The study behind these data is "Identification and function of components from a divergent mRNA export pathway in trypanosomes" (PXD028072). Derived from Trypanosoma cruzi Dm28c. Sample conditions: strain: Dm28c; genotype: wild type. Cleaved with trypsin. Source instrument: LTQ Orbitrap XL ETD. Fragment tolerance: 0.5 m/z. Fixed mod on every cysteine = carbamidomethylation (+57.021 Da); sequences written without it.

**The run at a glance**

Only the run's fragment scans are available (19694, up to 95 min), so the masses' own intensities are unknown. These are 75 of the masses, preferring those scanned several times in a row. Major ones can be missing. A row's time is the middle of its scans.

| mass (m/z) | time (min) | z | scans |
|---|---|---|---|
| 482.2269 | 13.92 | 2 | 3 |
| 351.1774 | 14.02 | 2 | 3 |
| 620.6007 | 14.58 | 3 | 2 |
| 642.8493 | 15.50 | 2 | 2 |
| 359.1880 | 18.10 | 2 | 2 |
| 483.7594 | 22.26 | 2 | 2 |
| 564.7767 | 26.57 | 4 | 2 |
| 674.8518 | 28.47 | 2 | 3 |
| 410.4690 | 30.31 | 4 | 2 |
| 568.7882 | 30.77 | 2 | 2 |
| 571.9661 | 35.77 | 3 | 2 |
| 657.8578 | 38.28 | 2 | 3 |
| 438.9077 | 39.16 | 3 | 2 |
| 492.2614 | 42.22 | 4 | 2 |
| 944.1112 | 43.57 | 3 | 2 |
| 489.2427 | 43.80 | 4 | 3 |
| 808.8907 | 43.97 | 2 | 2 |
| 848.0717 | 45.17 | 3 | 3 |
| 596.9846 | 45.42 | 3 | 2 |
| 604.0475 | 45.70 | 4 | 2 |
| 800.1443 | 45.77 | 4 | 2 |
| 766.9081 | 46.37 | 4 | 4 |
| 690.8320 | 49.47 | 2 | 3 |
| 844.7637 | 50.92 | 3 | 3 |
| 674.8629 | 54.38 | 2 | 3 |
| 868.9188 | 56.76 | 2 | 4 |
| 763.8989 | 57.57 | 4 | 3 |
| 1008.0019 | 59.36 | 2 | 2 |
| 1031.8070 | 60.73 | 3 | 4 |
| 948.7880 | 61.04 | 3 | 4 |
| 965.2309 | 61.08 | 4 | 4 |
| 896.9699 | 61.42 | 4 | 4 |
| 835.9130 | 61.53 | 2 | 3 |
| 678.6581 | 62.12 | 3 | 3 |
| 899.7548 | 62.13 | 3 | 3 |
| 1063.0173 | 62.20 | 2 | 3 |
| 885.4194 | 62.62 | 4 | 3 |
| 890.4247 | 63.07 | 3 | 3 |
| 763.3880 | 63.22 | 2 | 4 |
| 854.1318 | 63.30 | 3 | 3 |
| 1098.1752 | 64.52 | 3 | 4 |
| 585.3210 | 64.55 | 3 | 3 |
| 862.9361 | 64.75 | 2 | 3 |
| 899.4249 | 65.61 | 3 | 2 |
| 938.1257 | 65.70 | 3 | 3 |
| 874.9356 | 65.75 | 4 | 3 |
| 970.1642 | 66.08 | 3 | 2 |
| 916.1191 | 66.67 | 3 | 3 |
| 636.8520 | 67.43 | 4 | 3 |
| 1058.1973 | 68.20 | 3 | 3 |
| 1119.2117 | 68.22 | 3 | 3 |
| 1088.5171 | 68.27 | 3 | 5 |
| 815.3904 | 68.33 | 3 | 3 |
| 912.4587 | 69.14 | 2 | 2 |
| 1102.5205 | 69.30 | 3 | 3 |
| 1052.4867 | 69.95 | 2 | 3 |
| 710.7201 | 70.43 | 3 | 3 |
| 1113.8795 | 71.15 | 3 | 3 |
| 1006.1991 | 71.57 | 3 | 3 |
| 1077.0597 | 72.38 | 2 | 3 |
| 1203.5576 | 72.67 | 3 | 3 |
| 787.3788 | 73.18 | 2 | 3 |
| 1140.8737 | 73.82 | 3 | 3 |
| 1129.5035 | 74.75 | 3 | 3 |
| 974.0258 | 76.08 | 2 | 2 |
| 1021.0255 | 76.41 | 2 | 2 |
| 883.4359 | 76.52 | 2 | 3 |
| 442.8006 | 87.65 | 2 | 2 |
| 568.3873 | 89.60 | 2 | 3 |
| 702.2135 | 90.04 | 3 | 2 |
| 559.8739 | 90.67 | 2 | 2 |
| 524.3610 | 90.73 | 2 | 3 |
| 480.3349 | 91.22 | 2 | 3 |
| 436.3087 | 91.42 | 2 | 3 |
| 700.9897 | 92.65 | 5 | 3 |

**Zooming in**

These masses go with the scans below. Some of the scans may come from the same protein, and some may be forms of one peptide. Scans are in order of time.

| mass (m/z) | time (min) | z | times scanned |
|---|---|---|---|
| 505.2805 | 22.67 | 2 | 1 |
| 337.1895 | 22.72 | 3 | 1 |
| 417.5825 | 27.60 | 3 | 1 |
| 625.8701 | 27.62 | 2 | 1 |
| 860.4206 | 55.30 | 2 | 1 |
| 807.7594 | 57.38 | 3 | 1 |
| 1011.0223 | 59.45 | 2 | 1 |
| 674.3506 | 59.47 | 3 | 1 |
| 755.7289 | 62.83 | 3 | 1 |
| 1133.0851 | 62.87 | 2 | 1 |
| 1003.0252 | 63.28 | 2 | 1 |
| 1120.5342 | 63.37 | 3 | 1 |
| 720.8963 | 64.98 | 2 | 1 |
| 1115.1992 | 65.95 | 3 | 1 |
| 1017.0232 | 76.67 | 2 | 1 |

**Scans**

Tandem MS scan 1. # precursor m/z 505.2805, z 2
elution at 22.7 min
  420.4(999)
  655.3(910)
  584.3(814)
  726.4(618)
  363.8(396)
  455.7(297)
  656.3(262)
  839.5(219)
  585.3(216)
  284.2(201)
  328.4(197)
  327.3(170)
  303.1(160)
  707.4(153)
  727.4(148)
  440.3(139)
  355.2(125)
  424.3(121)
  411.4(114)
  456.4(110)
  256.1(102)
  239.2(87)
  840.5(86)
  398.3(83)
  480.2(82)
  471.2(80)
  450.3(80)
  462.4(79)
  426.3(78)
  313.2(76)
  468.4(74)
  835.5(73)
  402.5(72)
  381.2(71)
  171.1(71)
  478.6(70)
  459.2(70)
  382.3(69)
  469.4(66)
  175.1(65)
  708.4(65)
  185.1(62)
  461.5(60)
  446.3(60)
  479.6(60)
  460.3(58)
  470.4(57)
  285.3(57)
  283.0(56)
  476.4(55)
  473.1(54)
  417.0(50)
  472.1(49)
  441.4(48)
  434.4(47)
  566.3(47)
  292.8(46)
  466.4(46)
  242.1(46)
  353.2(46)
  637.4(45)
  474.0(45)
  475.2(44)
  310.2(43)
Labelled peaks: y1 +R (175.1), y2 +Q (303.1), y3 +H (440.3), y5 +SG (584.3), y6 +A (655.3), y6++ (328.4), y7 +A (726.4), y7++ (363.8), y8 +L (839.5), y8++ (420.4), y9++ +A (455.7), b2 +VA (171.1), b3 +L (284.2), b4 +A (355.2), b5 +A (426.3), b8 +SGH (707.4), b9 +Q (835.5), y4-NH3 (480.2), y5-H2O (566.3), y6-H2O (637.4), y8-H2O++ (411.4), a4 (327.3), y3 isotope (441.4), y5 isotope (585.3), y6 isotope (656.3), y7 isotope (727.4), y8 isotope (840.5)
Best candidate: VALAASGHQR [99%]
From: U-rich RNA-binding protein UBP-2 (TCDM_14059, V5BNA6)

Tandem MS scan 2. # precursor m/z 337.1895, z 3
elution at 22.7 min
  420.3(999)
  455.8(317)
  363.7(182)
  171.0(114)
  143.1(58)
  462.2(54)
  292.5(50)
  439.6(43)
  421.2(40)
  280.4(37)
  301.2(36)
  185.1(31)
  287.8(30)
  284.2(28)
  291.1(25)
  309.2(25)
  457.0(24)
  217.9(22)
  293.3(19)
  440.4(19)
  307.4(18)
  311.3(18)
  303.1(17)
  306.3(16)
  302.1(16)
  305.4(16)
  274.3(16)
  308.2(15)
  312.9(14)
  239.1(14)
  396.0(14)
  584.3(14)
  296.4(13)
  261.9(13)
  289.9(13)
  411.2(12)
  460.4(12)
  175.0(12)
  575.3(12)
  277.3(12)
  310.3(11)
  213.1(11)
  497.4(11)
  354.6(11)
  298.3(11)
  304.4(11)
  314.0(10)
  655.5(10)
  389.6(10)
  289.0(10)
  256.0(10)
The same neutral mass as scan 1, at another charge and at about the same time. Shared peaks include scan 1's b2, b3, y7++, y8++ and y9++.
Labelled peaks: y5++ (292.5), y7++ +AA (363.7), y8++ +L (420.3), y9++ +A (455.8), b2 +VA (171.0), b3 +L (284.2), a2 (143.1)
Best candidate: VALAASGHQR [99%]
From: U-rich RNA-binding protein UBP-2 (TCDM_14059, V5BNA6)

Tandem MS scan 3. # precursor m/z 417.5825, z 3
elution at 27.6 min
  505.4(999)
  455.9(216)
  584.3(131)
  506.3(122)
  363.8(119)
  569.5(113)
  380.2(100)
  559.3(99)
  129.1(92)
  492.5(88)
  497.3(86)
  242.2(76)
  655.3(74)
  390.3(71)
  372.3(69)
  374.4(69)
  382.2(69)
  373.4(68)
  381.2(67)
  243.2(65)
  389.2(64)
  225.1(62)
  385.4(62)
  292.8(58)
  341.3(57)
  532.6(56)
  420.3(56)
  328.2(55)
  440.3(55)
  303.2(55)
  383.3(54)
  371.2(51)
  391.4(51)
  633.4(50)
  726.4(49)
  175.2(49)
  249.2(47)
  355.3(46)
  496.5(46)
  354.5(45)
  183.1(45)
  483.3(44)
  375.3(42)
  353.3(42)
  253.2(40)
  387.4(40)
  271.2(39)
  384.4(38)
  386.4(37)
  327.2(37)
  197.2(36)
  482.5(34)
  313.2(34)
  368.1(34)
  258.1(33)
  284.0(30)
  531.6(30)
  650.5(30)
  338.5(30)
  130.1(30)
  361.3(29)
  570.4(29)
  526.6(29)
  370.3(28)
Relative to scan 1, the neutral mass is about 241.18 Da heavier. Shared peaks include scan 1's y2, y3, y5, y6, y6++, y7, y7++ and y9++.
Labelled peaks: y1 +R (175.2), y2 +Q (303.2), y3 +H (440.3), y4 +G (497.3), y5 +S (584.3), y6 +A (655.3), y6++ (328.2), y7 +A (726.4), y7++ (363.8), y9++ +AL (455.9), y10++ +V (505.4), y11++ +K (569.5), y11+++ (380.2), b2 +LK (242.2), b3 +V (341.3)
Best candidate: LKVALAASGHQR [99%]
From: U-rich RNA-binding protein UBP-2 (TCDM_14059, V5BNA6)

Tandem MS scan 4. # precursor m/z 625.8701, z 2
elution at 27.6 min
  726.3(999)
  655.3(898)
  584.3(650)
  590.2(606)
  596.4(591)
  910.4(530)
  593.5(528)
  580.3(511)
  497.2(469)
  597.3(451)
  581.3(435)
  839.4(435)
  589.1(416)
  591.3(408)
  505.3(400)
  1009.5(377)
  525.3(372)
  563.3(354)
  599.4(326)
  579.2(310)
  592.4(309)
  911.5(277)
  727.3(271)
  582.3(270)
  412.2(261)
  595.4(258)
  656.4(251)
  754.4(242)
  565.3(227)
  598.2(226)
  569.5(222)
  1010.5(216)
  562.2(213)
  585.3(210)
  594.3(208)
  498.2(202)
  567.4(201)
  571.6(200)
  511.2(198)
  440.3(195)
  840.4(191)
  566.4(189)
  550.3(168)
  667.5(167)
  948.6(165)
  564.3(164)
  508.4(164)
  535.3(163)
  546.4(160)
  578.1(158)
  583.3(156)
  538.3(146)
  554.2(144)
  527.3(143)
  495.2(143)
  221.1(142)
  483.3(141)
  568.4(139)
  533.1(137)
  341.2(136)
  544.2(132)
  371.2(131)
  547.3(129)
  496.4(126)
The same neutral mass as scan 3, in a different charge state and at about the same time. Recurring here: scan 3's b3, y3, y4, y5, y6, y7, y10++ and y11++.
Labelled peaks: y3 +HQR (440.3), y4 +G (497.2), y5 +S (584.3), y6 +A (655.3), y7 +A (726.3), y8 +L (839.4), y9 +A (910.4), y10 +V (1009.5), y10++ (505.3), y11++ +K (569.5), b3 +LKV (341.2), b4 +A (412.2), b5 +L (525.3), b6 +A (596.4), b7 +A (667.5), b8 +S (754.4), b10 +GH (948.6), b5-NH3 (508.4), y4 isotope (498.2), y5 isotope (585.3), y6 isotope (656.4), y7 isotope (727.3), y8 isotope (840.4), y9 isotope (911.5), y10 isotope (1010.5)
Best candidate: LKVALAASGHQR [99%]
From: U-rich RNA-binding protein UBP-2 (TCDM_14059, V5BNA6)

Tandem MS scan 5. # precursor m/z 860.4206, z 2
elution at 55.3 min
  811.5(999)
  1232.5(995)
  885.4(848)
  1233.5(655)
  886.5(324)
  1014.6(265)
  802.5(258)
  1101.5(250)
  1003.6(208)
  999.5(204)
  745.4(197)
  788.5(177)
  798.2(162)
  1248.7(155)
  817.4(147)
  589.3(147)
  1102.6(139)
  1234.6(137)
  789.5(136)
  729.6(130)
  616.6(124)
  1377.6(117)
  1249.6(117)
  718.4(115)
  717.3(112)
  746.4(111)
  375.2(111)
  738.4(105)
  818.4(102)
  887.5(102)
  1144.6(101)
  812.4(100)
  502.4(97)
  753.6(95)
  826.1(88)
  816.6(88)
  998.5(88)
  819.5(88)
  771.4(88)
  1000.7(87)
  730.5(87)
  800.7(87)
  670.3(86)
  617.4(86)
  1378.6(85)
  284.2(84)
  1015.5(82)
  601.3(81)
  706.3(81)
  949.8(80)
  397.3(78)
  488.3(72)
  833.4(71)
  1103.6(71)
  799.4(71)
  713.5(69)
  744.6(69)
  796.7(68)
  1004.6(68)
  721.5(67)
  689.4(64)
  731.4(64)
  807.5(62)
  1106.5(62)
Labelled peaks: y4 (589.3), y5 +Q (717.3), y6 +A (788.5), y7 +P (885.4), y8 +E (1014.6), y9 +S (1101.5), y10 +F (1248.7), y11 +E (1377.6), b7 (706.3), b10 +EPA (1003.6), y6-NH3 (771.4), b6-H2O (601.3), b8-H2O (817.4), a8 (807.5), y7 isotope (886.5), b10 isotope (1004.6), y8 isotope (1015.5), y9 isotope (1102.6), y10 isotope (1249.6), y11 isotope (1378.6)
Best candidate: TAAVEFSEPAQWVER [99%]
From: Putative rRNA processing protein (C4B63_233g12, A0A2V2UK32)

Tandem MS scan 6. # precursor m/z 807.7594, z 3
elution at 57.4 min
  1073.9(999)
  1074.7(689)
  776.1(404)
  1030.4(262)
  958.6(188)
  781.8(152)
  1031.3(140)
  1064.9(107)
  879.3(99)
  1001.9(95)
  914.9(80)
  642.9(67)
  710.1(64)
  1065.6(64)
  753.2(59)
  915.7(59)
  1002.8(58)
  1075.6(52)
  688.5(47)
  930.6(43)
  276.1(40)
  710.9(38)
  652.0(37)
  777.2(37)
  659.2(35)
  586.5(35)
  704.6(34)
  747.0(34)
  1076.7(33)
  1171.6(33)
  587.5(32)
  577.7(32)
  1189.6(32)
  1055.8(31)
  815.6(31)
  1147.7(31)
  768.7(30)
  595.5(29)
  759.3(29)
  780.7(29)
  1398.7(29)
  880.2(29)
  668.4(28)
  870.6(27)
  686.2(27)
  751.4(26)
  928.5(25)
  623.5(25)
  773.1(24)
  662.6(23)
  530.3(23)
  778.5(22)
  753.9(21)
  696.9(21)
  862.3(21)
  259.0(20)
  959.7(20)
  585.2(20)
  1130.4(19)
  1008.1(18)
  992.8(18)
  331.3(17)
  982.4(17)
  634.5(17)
Labelled peaks: y4 (530.3), y11++ (623.5), y16++ (879.3), y17++ +A (914.9), y19++ +SS (1001.9), y20++ +G (1030.4), y21++ +S (1073.9), b2 +FQ (276.1), y10-NH3 (1171.6), b2-NH3 (259.0), b8-NH3 (776.1), y21-H2O++ or y21-NH3++ (1064.9), b8-NH3 isotope (777.2)
Best candidate: FQSGSSAQQAIAGLNGFNILNKR [99%]
From: U-rich RNA-binding protein UBP-2 (TCDM_14059, V5BNA6)

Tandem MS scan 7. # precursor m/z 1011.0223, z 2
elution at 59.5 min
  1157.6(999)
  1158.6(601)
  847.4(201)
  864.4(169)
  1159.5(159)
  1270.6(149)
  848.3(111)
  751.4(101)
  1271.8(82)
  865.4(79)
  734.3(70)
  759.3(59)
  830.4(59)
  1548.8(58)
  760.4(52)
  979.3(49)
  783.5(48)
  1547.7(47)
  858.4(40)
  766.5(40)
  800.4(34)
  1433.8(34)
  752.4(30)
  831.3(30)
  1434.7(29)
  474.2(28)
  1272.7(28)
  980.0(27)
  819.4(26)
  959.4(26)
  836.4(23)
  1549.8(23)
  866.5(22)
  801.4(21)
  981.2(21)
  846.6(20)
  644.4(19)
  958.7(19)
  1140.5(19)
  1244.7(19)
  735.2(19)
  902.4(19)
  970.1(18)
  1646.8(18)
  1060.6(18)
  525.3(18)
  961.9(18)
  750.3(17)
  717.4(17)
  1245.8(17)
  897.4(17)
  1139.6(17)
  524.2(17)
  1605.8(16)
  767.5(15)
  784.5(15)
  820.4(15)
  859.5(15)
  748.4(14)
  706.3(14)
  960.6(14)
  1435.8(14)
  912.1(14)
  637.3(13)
Labelled peaks: y5 (644.4), y6 +D (759.3), y7 +V (858.4), y8 +T (959.4), y10 +PT (1157.6), y11 +I (1270.6), y12 +Y (1433.8), y13 +N (1547.7), b4 (474.2), b6 +NY (751.4), b7 +I (864.4), b6-NH3 (734.3), b7-NH3 (847.4), a7 (836.4), b6-NH3 isotope (735.2), b6 isotope (752.4), b7-NH3 isotope (848.3), y7 isotope (859.5), b7 isotope (865.4), y10 isotope (1158.6), y11 isotope (1271.8), y12 isotope (1434.7)
Best candidate: NLM[Oxidation]VNYIPTTVDEVQLR [99%]
From: U-rich RNA-binding protein UBP-2 (TCDM_14059, V5BNA6)

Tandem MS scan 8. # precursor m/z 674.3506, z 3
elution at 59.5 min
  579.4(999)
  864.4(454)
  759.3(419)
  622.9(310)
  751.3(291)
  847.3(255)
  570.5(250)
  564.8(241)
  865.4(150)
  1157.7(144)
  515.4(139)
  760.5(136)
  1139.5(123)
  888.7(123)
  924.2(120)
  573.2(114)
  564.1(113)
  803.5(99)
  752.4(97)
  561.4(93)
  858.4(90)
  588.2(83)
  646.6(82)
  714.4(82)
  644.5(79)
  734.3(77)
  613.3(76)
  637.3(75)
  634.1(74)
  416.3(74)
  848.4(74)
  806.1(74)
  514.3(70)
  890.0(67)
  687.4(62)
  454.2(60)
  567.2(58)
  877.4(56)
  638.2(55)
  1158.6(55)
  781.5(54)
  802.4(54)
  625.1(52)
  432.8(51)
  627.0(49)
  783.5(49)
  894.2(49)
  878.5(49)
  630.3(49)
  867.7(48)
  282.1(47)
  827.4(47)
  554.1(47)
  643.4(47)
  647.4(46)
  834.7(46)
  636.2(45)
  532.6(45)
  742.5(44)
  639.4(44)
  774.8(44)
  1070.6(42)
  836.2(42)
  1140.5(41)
The same neutral mass as scan 7, at another charge and at about the same time. Recurring here: that scan's b6, b7, y5, y6, y7 and y10.
Labelled peaks: y3 +QLR (416.3), y4 +V (515.4), y5 +E (644.5), y6 +D (759.3), y7 +V (858.4), y10 +PTT (1157.7), y10++ (579.4), b5 (588.2), b6 +Y (751.3), b7 +I (864.4), b14++ (803.5), b16++ +QL (924.2), y10-H2O++ (570.5), y15-H2O++ (888.7), b6-NH3 (734.3), b7-NH3 (847.3), b10-H2O++ (573.2), b11-H2O++ (622.9), b6 isotope (752.4), y6 isotope (760.5), b7-NH3 isotope (848.4), b7 isotope (865.4), y10 isotope (1158.6)
Best candidate: NLM[Oxidation]VNYIPTTVDEVQLR [99%]
From: U-rich RNA-binding protein UBP-2 (TCDM_14059, V5BNA6)

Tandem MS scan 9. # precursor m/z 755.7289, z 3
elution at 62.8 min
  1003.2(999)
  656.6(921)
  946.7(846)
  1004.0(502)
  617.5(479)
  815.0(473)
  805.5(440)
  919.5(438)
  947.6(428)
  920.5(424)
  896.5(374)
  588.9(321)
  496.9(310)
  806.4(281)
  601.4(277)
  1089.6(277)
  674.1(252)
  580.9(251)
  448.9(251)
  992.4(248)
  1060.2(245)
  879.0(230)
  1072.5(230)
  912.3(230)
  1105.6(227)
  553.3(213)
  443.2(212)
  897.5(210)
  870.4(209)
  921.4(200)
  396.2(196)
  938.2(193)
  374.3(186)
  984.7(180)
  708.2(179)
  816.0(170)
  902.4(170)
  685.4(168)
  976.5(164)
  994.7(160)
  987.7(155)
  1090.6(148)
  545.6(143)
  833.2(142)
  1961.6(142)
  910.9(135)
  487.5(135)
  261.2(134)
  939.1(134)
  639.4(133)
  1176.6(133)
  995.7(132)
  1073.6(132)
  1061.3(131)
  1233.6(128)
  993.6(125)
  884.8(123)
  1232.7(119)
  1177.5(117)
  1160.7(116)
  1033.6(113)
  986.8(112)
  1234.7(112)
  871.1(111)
Labelled peaks: y2 +NK (261.2), y3 +L (374.3), y5 +NI (601.4), y7 +GF (805.5), y8 +N (919.5), y10 +GL (1089.6), y10++ (545.6), y11 +A (1160.7), y11++ (580.9), b10 (992.4), b10++ (496.9), b11 +I (1105.6), b11++ (553.3), b12 +A (1176.6), b12++ (588.9), b13 +G (1233.6), b13++ (617.5), b14++ +L (674.1), b17++ +NGF (833.2), b19++ +NI (946.7), b20++ +L (1003.2), b21++ +N (1060.2), y8-NH3 (902.4), y10-NH3 (1072.5), y17-H2O++ (871.1), y7 isotope (806.4), b10 isotope (993.6), y10-NH3 isotope (1073.6), y10 isotope (1090.6), b12 isotope (1177.5), b13 isotope (1234.7)
Best candidate: FQSGSSAQQAIAGLNGFNILNK [99%]
From: U-rich RNA-binding protein UBP-2 (TCDM_14059, V5BNA6)

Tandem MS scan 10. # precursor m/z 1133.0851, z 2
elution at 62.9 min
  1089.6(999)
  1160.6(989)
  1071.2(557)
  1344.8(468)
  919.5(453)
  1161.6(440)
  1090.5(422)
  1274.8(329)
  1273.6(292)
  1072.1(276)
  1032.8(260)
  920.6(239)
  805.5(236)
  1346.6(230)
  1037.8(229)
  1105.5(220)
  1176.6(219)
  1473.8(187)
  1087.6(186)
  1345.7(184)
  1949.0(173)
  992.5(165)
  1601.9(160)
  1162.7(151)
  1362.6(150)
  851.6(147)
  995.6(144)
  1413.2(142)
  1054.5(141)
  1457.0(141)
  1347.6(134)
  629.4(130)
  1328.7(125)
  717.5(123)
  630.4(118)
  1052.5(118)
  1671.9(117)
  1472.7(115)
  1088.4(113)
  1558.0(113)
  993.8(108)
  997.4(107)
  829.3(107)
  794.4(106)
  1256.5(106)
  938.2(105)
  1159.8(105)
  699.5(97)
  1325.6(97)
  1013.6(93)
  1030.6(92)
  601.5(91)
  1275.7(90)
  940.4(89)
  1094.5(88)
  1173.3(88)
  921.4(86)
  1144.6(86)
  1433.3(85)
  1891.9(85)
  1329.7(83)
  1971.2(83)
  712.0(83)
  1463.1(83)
Same neutral mass as scan 9, in a different charge state and at about the same time. Recurring here: scan 9's b10, b11, b12, y5, y7, y8, y10 and y11.
Labelled peaks: y5 (601.5), y7 +GF (805.5), y8 +N (919.5), y9 +L (1032.8), y10 +G (1089.6), y11 +A (1160.6), y12 +I (1273.6), y13 +A (1344.8), y14 +Q (1472.7), y16 +AQ (1671.9), y20++ (995.6), b10 (992.5), b11 +I (1105.5), b12 +A (1176.6), b14 +GL (1346.6), b19 (1891.9), b11-H2O (1087.6), b14-H2O (1328.7), y8 isotope (920.6), b11-H2O isotope (1088.4), y10 isotope (1090.5), y11 isotope (1161.6), b14-H2O isotope (1329.7), y13 isotope (1345.7), b14 isotope (1347.6)
Best candidate: FQSGSSAQQAIAGLNGFNILNK [99%]
From: U-rich RNA-binding protein UBP-2 (TCDM_14059, V5BNA6)

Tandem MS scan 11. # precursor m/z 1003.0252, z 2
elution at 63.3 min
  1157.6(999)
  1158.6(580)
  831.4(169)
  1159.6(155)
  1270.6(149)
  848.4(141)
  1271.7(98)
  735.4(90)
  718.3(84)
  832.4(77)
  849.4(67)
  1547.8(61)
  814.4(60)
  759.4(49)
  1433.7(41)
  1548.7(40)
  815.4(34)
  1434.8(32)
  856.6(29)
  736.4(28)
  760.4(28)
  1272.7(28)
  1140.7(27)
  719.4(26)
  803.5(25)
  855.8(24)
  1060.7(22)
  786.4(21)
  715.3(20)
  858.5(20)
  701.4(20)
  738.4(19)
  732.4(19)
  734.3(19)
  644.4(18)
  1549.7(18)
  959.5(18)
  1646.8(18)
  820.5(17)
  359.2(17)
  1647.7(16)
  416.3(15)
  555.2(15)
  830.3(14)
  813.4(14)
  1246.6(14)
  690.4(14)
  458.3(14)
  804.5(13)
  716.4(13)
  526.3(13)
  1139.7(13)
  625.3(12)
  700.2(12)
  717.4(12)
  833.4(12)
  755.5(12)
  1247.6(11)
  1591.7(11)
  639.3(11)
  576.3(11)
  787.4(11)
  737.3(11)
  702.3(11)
Relative to scan 8, this peptide measures about 15.99 Da lighter. Recurring here: scan 8's y3, y6, y7 and y10. Moved by the same mass: that scan's b6 to 735.4, b7 to 848.4.
Labelled peaks: y3 +QLR (416.3), y6 +DEV (759.4), y7 +V (858.5), y9 +TT (1060.7), y10 +P (1157.6), y11 +I (1270.6), y12 +Y (1433.7), y13 +N (1547.8), b6 (735.4), b7 +I (848.4), b11 (1246.6), y10-NH3 (1140.7), b6-NH3 (718.3), b7-NH3 (831.4), b6-NH3 isotope (719.4), b6 isotope (736.4), y6 isotope (760.4), b7-NH3 isotope (832.4), b7 isotope (849.4), y10 isotope (1158.6), b11 isotope (1247.6), y11 isotope (1271.7), y12 isotope (1434.8), y13 isotope (1548.7)
Best candidate: NLMVNYIPTTVDEVQLR [99%]
From: U-rich RNA-binding protein UBP-2 (TCDM_14059, V5BNA6)

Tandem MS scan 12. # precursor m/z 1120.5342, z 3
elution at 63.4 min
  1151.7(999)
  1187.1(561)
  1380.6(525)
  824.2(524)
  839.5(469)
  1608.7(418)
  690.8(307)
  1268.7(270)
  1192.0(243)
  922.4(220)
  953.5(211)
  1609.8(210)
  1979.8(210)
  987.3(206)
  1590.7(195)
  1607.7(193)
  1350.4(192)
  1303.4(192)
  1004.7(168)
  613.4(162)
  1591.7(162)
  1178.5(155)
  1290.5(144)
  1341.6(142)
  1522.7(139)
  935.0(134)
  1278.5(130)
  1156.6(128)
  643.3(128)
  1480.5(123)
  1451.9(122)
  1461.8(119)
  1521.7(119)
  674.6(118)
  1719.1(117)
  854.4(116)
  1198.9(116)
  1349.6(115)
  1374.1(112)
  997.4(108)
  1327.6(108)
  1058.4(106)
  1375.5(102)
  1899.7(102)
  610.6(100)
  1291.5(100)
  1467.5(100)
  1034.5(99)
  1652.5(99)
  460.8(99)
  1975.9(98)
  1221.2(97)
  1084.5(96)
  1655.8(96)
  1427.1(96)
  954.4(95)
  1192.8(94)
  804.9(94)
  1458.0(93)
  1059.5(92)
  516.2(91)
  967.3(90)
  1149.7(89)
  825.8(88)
Labelled peaks: y4 (516.2), y5 +P (613.4), y7 +PE (839.5), y8 +N (953.5), y9 +M (1084.5), y12 +PAQ (1380.6), y12++ (690.8), y15++ +QQA (854.4), y20++ (1151.7), y21++ +A (1187.1), y22++ +Y (1268.7), y23++ +Y (1350.4), b6 (824.2), b7 +Y (987.3), b8 +A (1058.4), b16 (1979.8), b23++ (1374.1), b25++ +PD (1480.5), y8 isotope (954.4)
Best candidate: [Acetyl]-SQQM[Oxidation]QYYAPQQQLQQAPAQMNPEPDLLR [90%]
From: U-rich RNA-binding protein UBP-2 (TCDM_14059, V5BNA6)

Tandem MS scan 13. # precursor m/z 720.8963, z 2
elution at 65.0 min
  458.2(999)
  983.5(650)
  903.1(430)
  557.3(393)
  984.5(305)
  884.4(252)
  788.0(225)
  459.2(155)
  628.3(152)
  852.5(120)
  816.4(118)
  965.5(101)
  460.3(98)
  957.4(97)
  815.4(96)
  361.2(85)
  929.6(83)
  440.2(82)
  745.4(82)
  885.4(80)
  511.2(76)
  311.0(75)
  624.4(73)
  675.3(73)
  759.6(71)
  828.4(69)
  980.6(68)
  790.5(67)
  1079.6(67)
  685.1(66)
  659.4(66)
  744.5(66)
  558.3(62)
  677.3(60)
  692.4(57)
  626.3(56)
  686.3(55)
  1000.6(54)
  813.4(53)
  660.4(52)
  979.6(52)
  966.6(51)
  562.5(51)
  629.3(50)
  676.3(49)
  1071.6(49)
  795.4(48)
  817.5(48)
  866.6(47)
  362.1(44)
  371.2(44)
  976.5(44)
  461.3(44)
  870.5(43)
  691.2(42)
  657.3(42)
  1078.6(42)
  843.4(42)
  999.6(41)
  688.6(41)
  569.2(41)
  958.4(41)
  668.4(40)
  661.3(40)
Labelled peaks: y2 +WR (361.2), y3 +P (458.2), y4 +V (557.3), y5 +A (628.3), y7 +EA (828.4), y8 +E (957.4), b4 (371.2), b8 (813.4), b9 +A (884.4), b10 +V (983.5), y3-H2O (440.2), b8-H2O (795.4), b10-H2O (965.5), y3 isotope (459.2), y4 isotope (558.3), y5 isotope (629.3), b9 isotope (885.4), y8 isotope (958.4), b10-H2O isotope (966.6), b10 isotope (984.5)
Best candidate: GISLLEEAAVPWR [99%]
From: Putative rRNA processing protein (C4B63_233g12, A0A2V2UK32)

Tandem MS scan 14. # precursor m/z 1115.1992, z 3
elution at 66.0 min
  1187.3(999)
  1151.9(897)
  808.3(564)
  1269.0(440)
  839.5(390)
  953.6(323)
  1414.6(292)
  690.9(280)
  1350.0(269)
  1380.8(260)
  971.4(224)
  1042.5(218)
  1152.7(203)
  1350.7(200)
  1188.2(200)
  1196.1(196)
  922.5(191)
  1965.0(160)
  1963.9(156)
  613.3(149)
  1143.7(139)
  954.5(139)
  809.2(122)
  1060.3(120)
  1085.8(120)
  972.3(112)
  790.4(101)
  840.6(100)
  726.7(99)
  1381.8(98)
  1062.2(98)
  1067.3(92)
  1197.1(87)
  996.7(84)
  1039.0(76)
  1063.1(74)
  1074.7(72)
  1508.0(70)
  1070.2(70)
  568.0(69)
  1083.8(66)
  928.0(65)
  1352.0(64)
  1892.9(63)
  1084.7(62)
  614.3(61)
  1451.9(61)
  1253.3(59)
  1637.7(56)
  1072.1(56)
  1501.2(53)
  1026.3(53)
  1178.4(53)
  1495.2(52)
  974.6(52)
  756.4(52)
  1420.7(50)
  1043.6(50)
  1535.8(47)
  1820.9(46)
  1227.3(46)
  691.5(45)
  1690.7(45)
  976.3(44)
Relative to scan 12, the neutral mass is about 16.01 Da lighter. Recurring here: that scan's y7, y8, y12, y12++, y20++, y21++, y22++ and y23++. Shifted by that mass: scan 12's b6 to 808.3, b7 to 971.4, b8 to 1042.5, b16 to 1963.9.
Labelled peaks: y5 (613.3), y7 +PE (839.5), y8 +N (953.6), y12 (1380.8), y12++ (690.9), y13 +A (1451.9), y13++ (726.7), y16 +LQQ (1820.9), y18++ +QQ (1039.0), y20++ +PQ (1151.9), y21++ +A (1187.3), y22++ +Y (1269.0), y23++ +Y (1350.0), b6 (808.3), b7 +Y (971.4), b8 +A (1042.5), b15 (1892.9), b16 +A (1963.9), b20++ (1196.1), b21++ +N (1253.3), y14++ or b6-H2O (790.4), b24++ or y24++ (1414.6), y5 isotope (614.3), b6 isotope (809.2), y7 isotope (840.6), y8 isotope (954.5), b7 isotope (972.3), b8 isotope (1043.6), y12 isotope (1381.8), b16 isotope (1965.0)
Best candidate: [Acetyl]-SQQMQYYAPQQQLQQAPAQMNPEPDLLR [99%]
From: U-rich RNA-binding protein UBP-2 (TCDM_14059, V5BNA6)

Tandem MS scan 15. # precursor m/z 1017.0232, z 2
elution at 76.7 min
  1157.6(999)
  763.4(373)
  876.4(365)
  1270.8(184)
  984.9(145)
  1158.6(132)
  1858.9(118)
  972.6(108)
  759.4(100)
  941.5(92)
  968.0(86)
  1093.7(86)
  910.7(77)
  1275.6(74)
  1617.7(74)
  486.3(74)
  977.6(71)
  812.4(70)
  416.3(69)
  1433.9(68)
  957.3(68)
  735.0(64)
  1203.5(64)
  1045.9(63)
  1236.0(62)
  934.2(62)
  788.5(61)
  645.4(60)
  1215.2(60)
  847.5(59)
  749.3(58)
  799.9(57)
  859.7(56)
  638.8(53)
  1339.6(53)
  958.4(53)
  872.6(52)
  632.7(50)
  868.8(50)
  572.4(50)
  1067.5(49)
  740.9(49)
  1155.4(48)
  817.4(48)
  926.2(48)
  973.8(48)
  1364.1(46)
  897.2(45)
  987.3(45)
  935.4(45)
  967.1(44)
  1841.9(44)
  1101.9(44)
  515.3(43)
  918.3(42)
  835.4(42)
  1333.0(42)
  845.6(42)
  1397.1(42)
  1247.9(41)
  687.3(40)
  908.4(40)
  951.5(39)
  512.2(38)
Compared with scan 11, this peptide measures about 28.00 Da heavier. The peaks in common include scan 11's y3, y6, y10, y11 and y12. Moved by the same mass: that scan's b6 to 763.4, b7 to 876.4.
Labelled peaks: y3 +QLR (416.3), y4 +V (515.3), y6 +DE (759.4), y10 (1157.6), y11 +I (1270.8), y12 +Y (1433.9), b4 (486.3), b6 +NY (763.4), b7 +I (876.4), b14 (1617.7), b16 +QL (1858.9), y8-H2O (941.5), b16-NH3 (1841.9), a5 (572.4)
Best candidate: [Formyl]-NLMVNYIPTTVDEVQLR [85%]; alternatively anything else [15%]
From: U-rich RNA-binding protein UBP-2 (TCDM_14059, V5BNA6)

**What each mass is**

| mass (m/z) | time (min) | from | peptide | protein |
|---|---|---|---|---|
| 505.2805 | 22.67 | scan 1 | VALAASGHQR | U-rich RNA-binding protein UBP-2 (V5BNA6) |
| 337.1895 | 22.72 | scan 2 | VALAASGHQR | U-rich RNA-binding protein UBP-2 (V5BNA6) |
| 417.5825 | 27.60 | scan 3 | LKVALAASGHQR | U-rich RNA-binding protein UBP-2 (V5BNA6) |
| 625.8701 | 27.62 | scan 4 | LKVALAASGHQR | U-rich RNA-binding protein UBP-2 (V5BNA6) |
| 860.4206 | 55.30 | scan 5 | TAAVEFSEPAQWVER | Putative rRNA processing protein (A0A2V2UK32) |
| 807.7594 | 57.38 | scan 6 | FQSGSSAQQAIAGLNGFNILNKR | U-rich RNA-binding protein UBP-2 (V5BNA6) |
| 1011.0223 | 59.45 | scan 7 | NLM[Oxidation]VNYIPTTVDEVQLR | U-rich RNA-binding protein UBP-2 (V5BNA6) |
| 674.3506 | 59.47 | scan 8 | NLM[Oxidation]VNYIPTTVDEVQLR | U-rich RNA-binding protein UBP-2 (V5BNA6) |
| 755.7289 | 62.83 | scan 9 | FQSGSSAQQAIAGLNGFNILNK | U-rich RNA-binding protein UBP-2 (V5BNA6) |
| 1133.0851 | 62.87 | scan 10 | FQSGSSAQQAIAGLNGFNILNK | U-rich RNA-binding protein UBP-2 (V5BNA6) |
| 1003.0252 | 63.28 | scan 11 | NLMVNYIPTTVDEVQLR | U-rich RNA-binding protein UBP-2 (V5BNA6) |
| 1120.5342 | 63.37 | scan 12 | [Acetyl]-SQQM[Oxidation]QYYAPQQQLQQAPAQMNPEPDLLR | U-rich RNA-binding protein UBP-2 (V5BNA6) |
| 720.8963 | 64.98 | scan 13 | GISLLEEAAVPWR | Putative rRNA processing protein (A0A2V2UK32) |
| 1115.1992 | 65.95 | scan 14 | [Acetyl]-SQQMQYYAPQQQLQQAPAQMNPEPDLLR | U-rich RNA-binding protein UBP-2 (V5BNA6) |
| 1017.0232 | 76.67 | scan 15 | [Formyl]-NLMVNYIPTTVDEVQLR | U-rich RNA-binding protein UBP-2 (V5BNA6) |

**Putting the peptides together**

- Scans 1, 2, 3, 4, 6, 7, 8, 9, 10, 11, 12, 14 and 15: 6 peptides of U-rich RNA-binding protein UBP-2 (TCDM_14059, V5BNA6). These scans cover residues 2-46 and 77-111 of its 166 residues.
- Scans 5 and 13: 2 peptides of Putative rRNA processing protein (C4B63_233g12, A0A2V2UK32). These scans cover residues 52-66 and 102-114 of its 244 residues.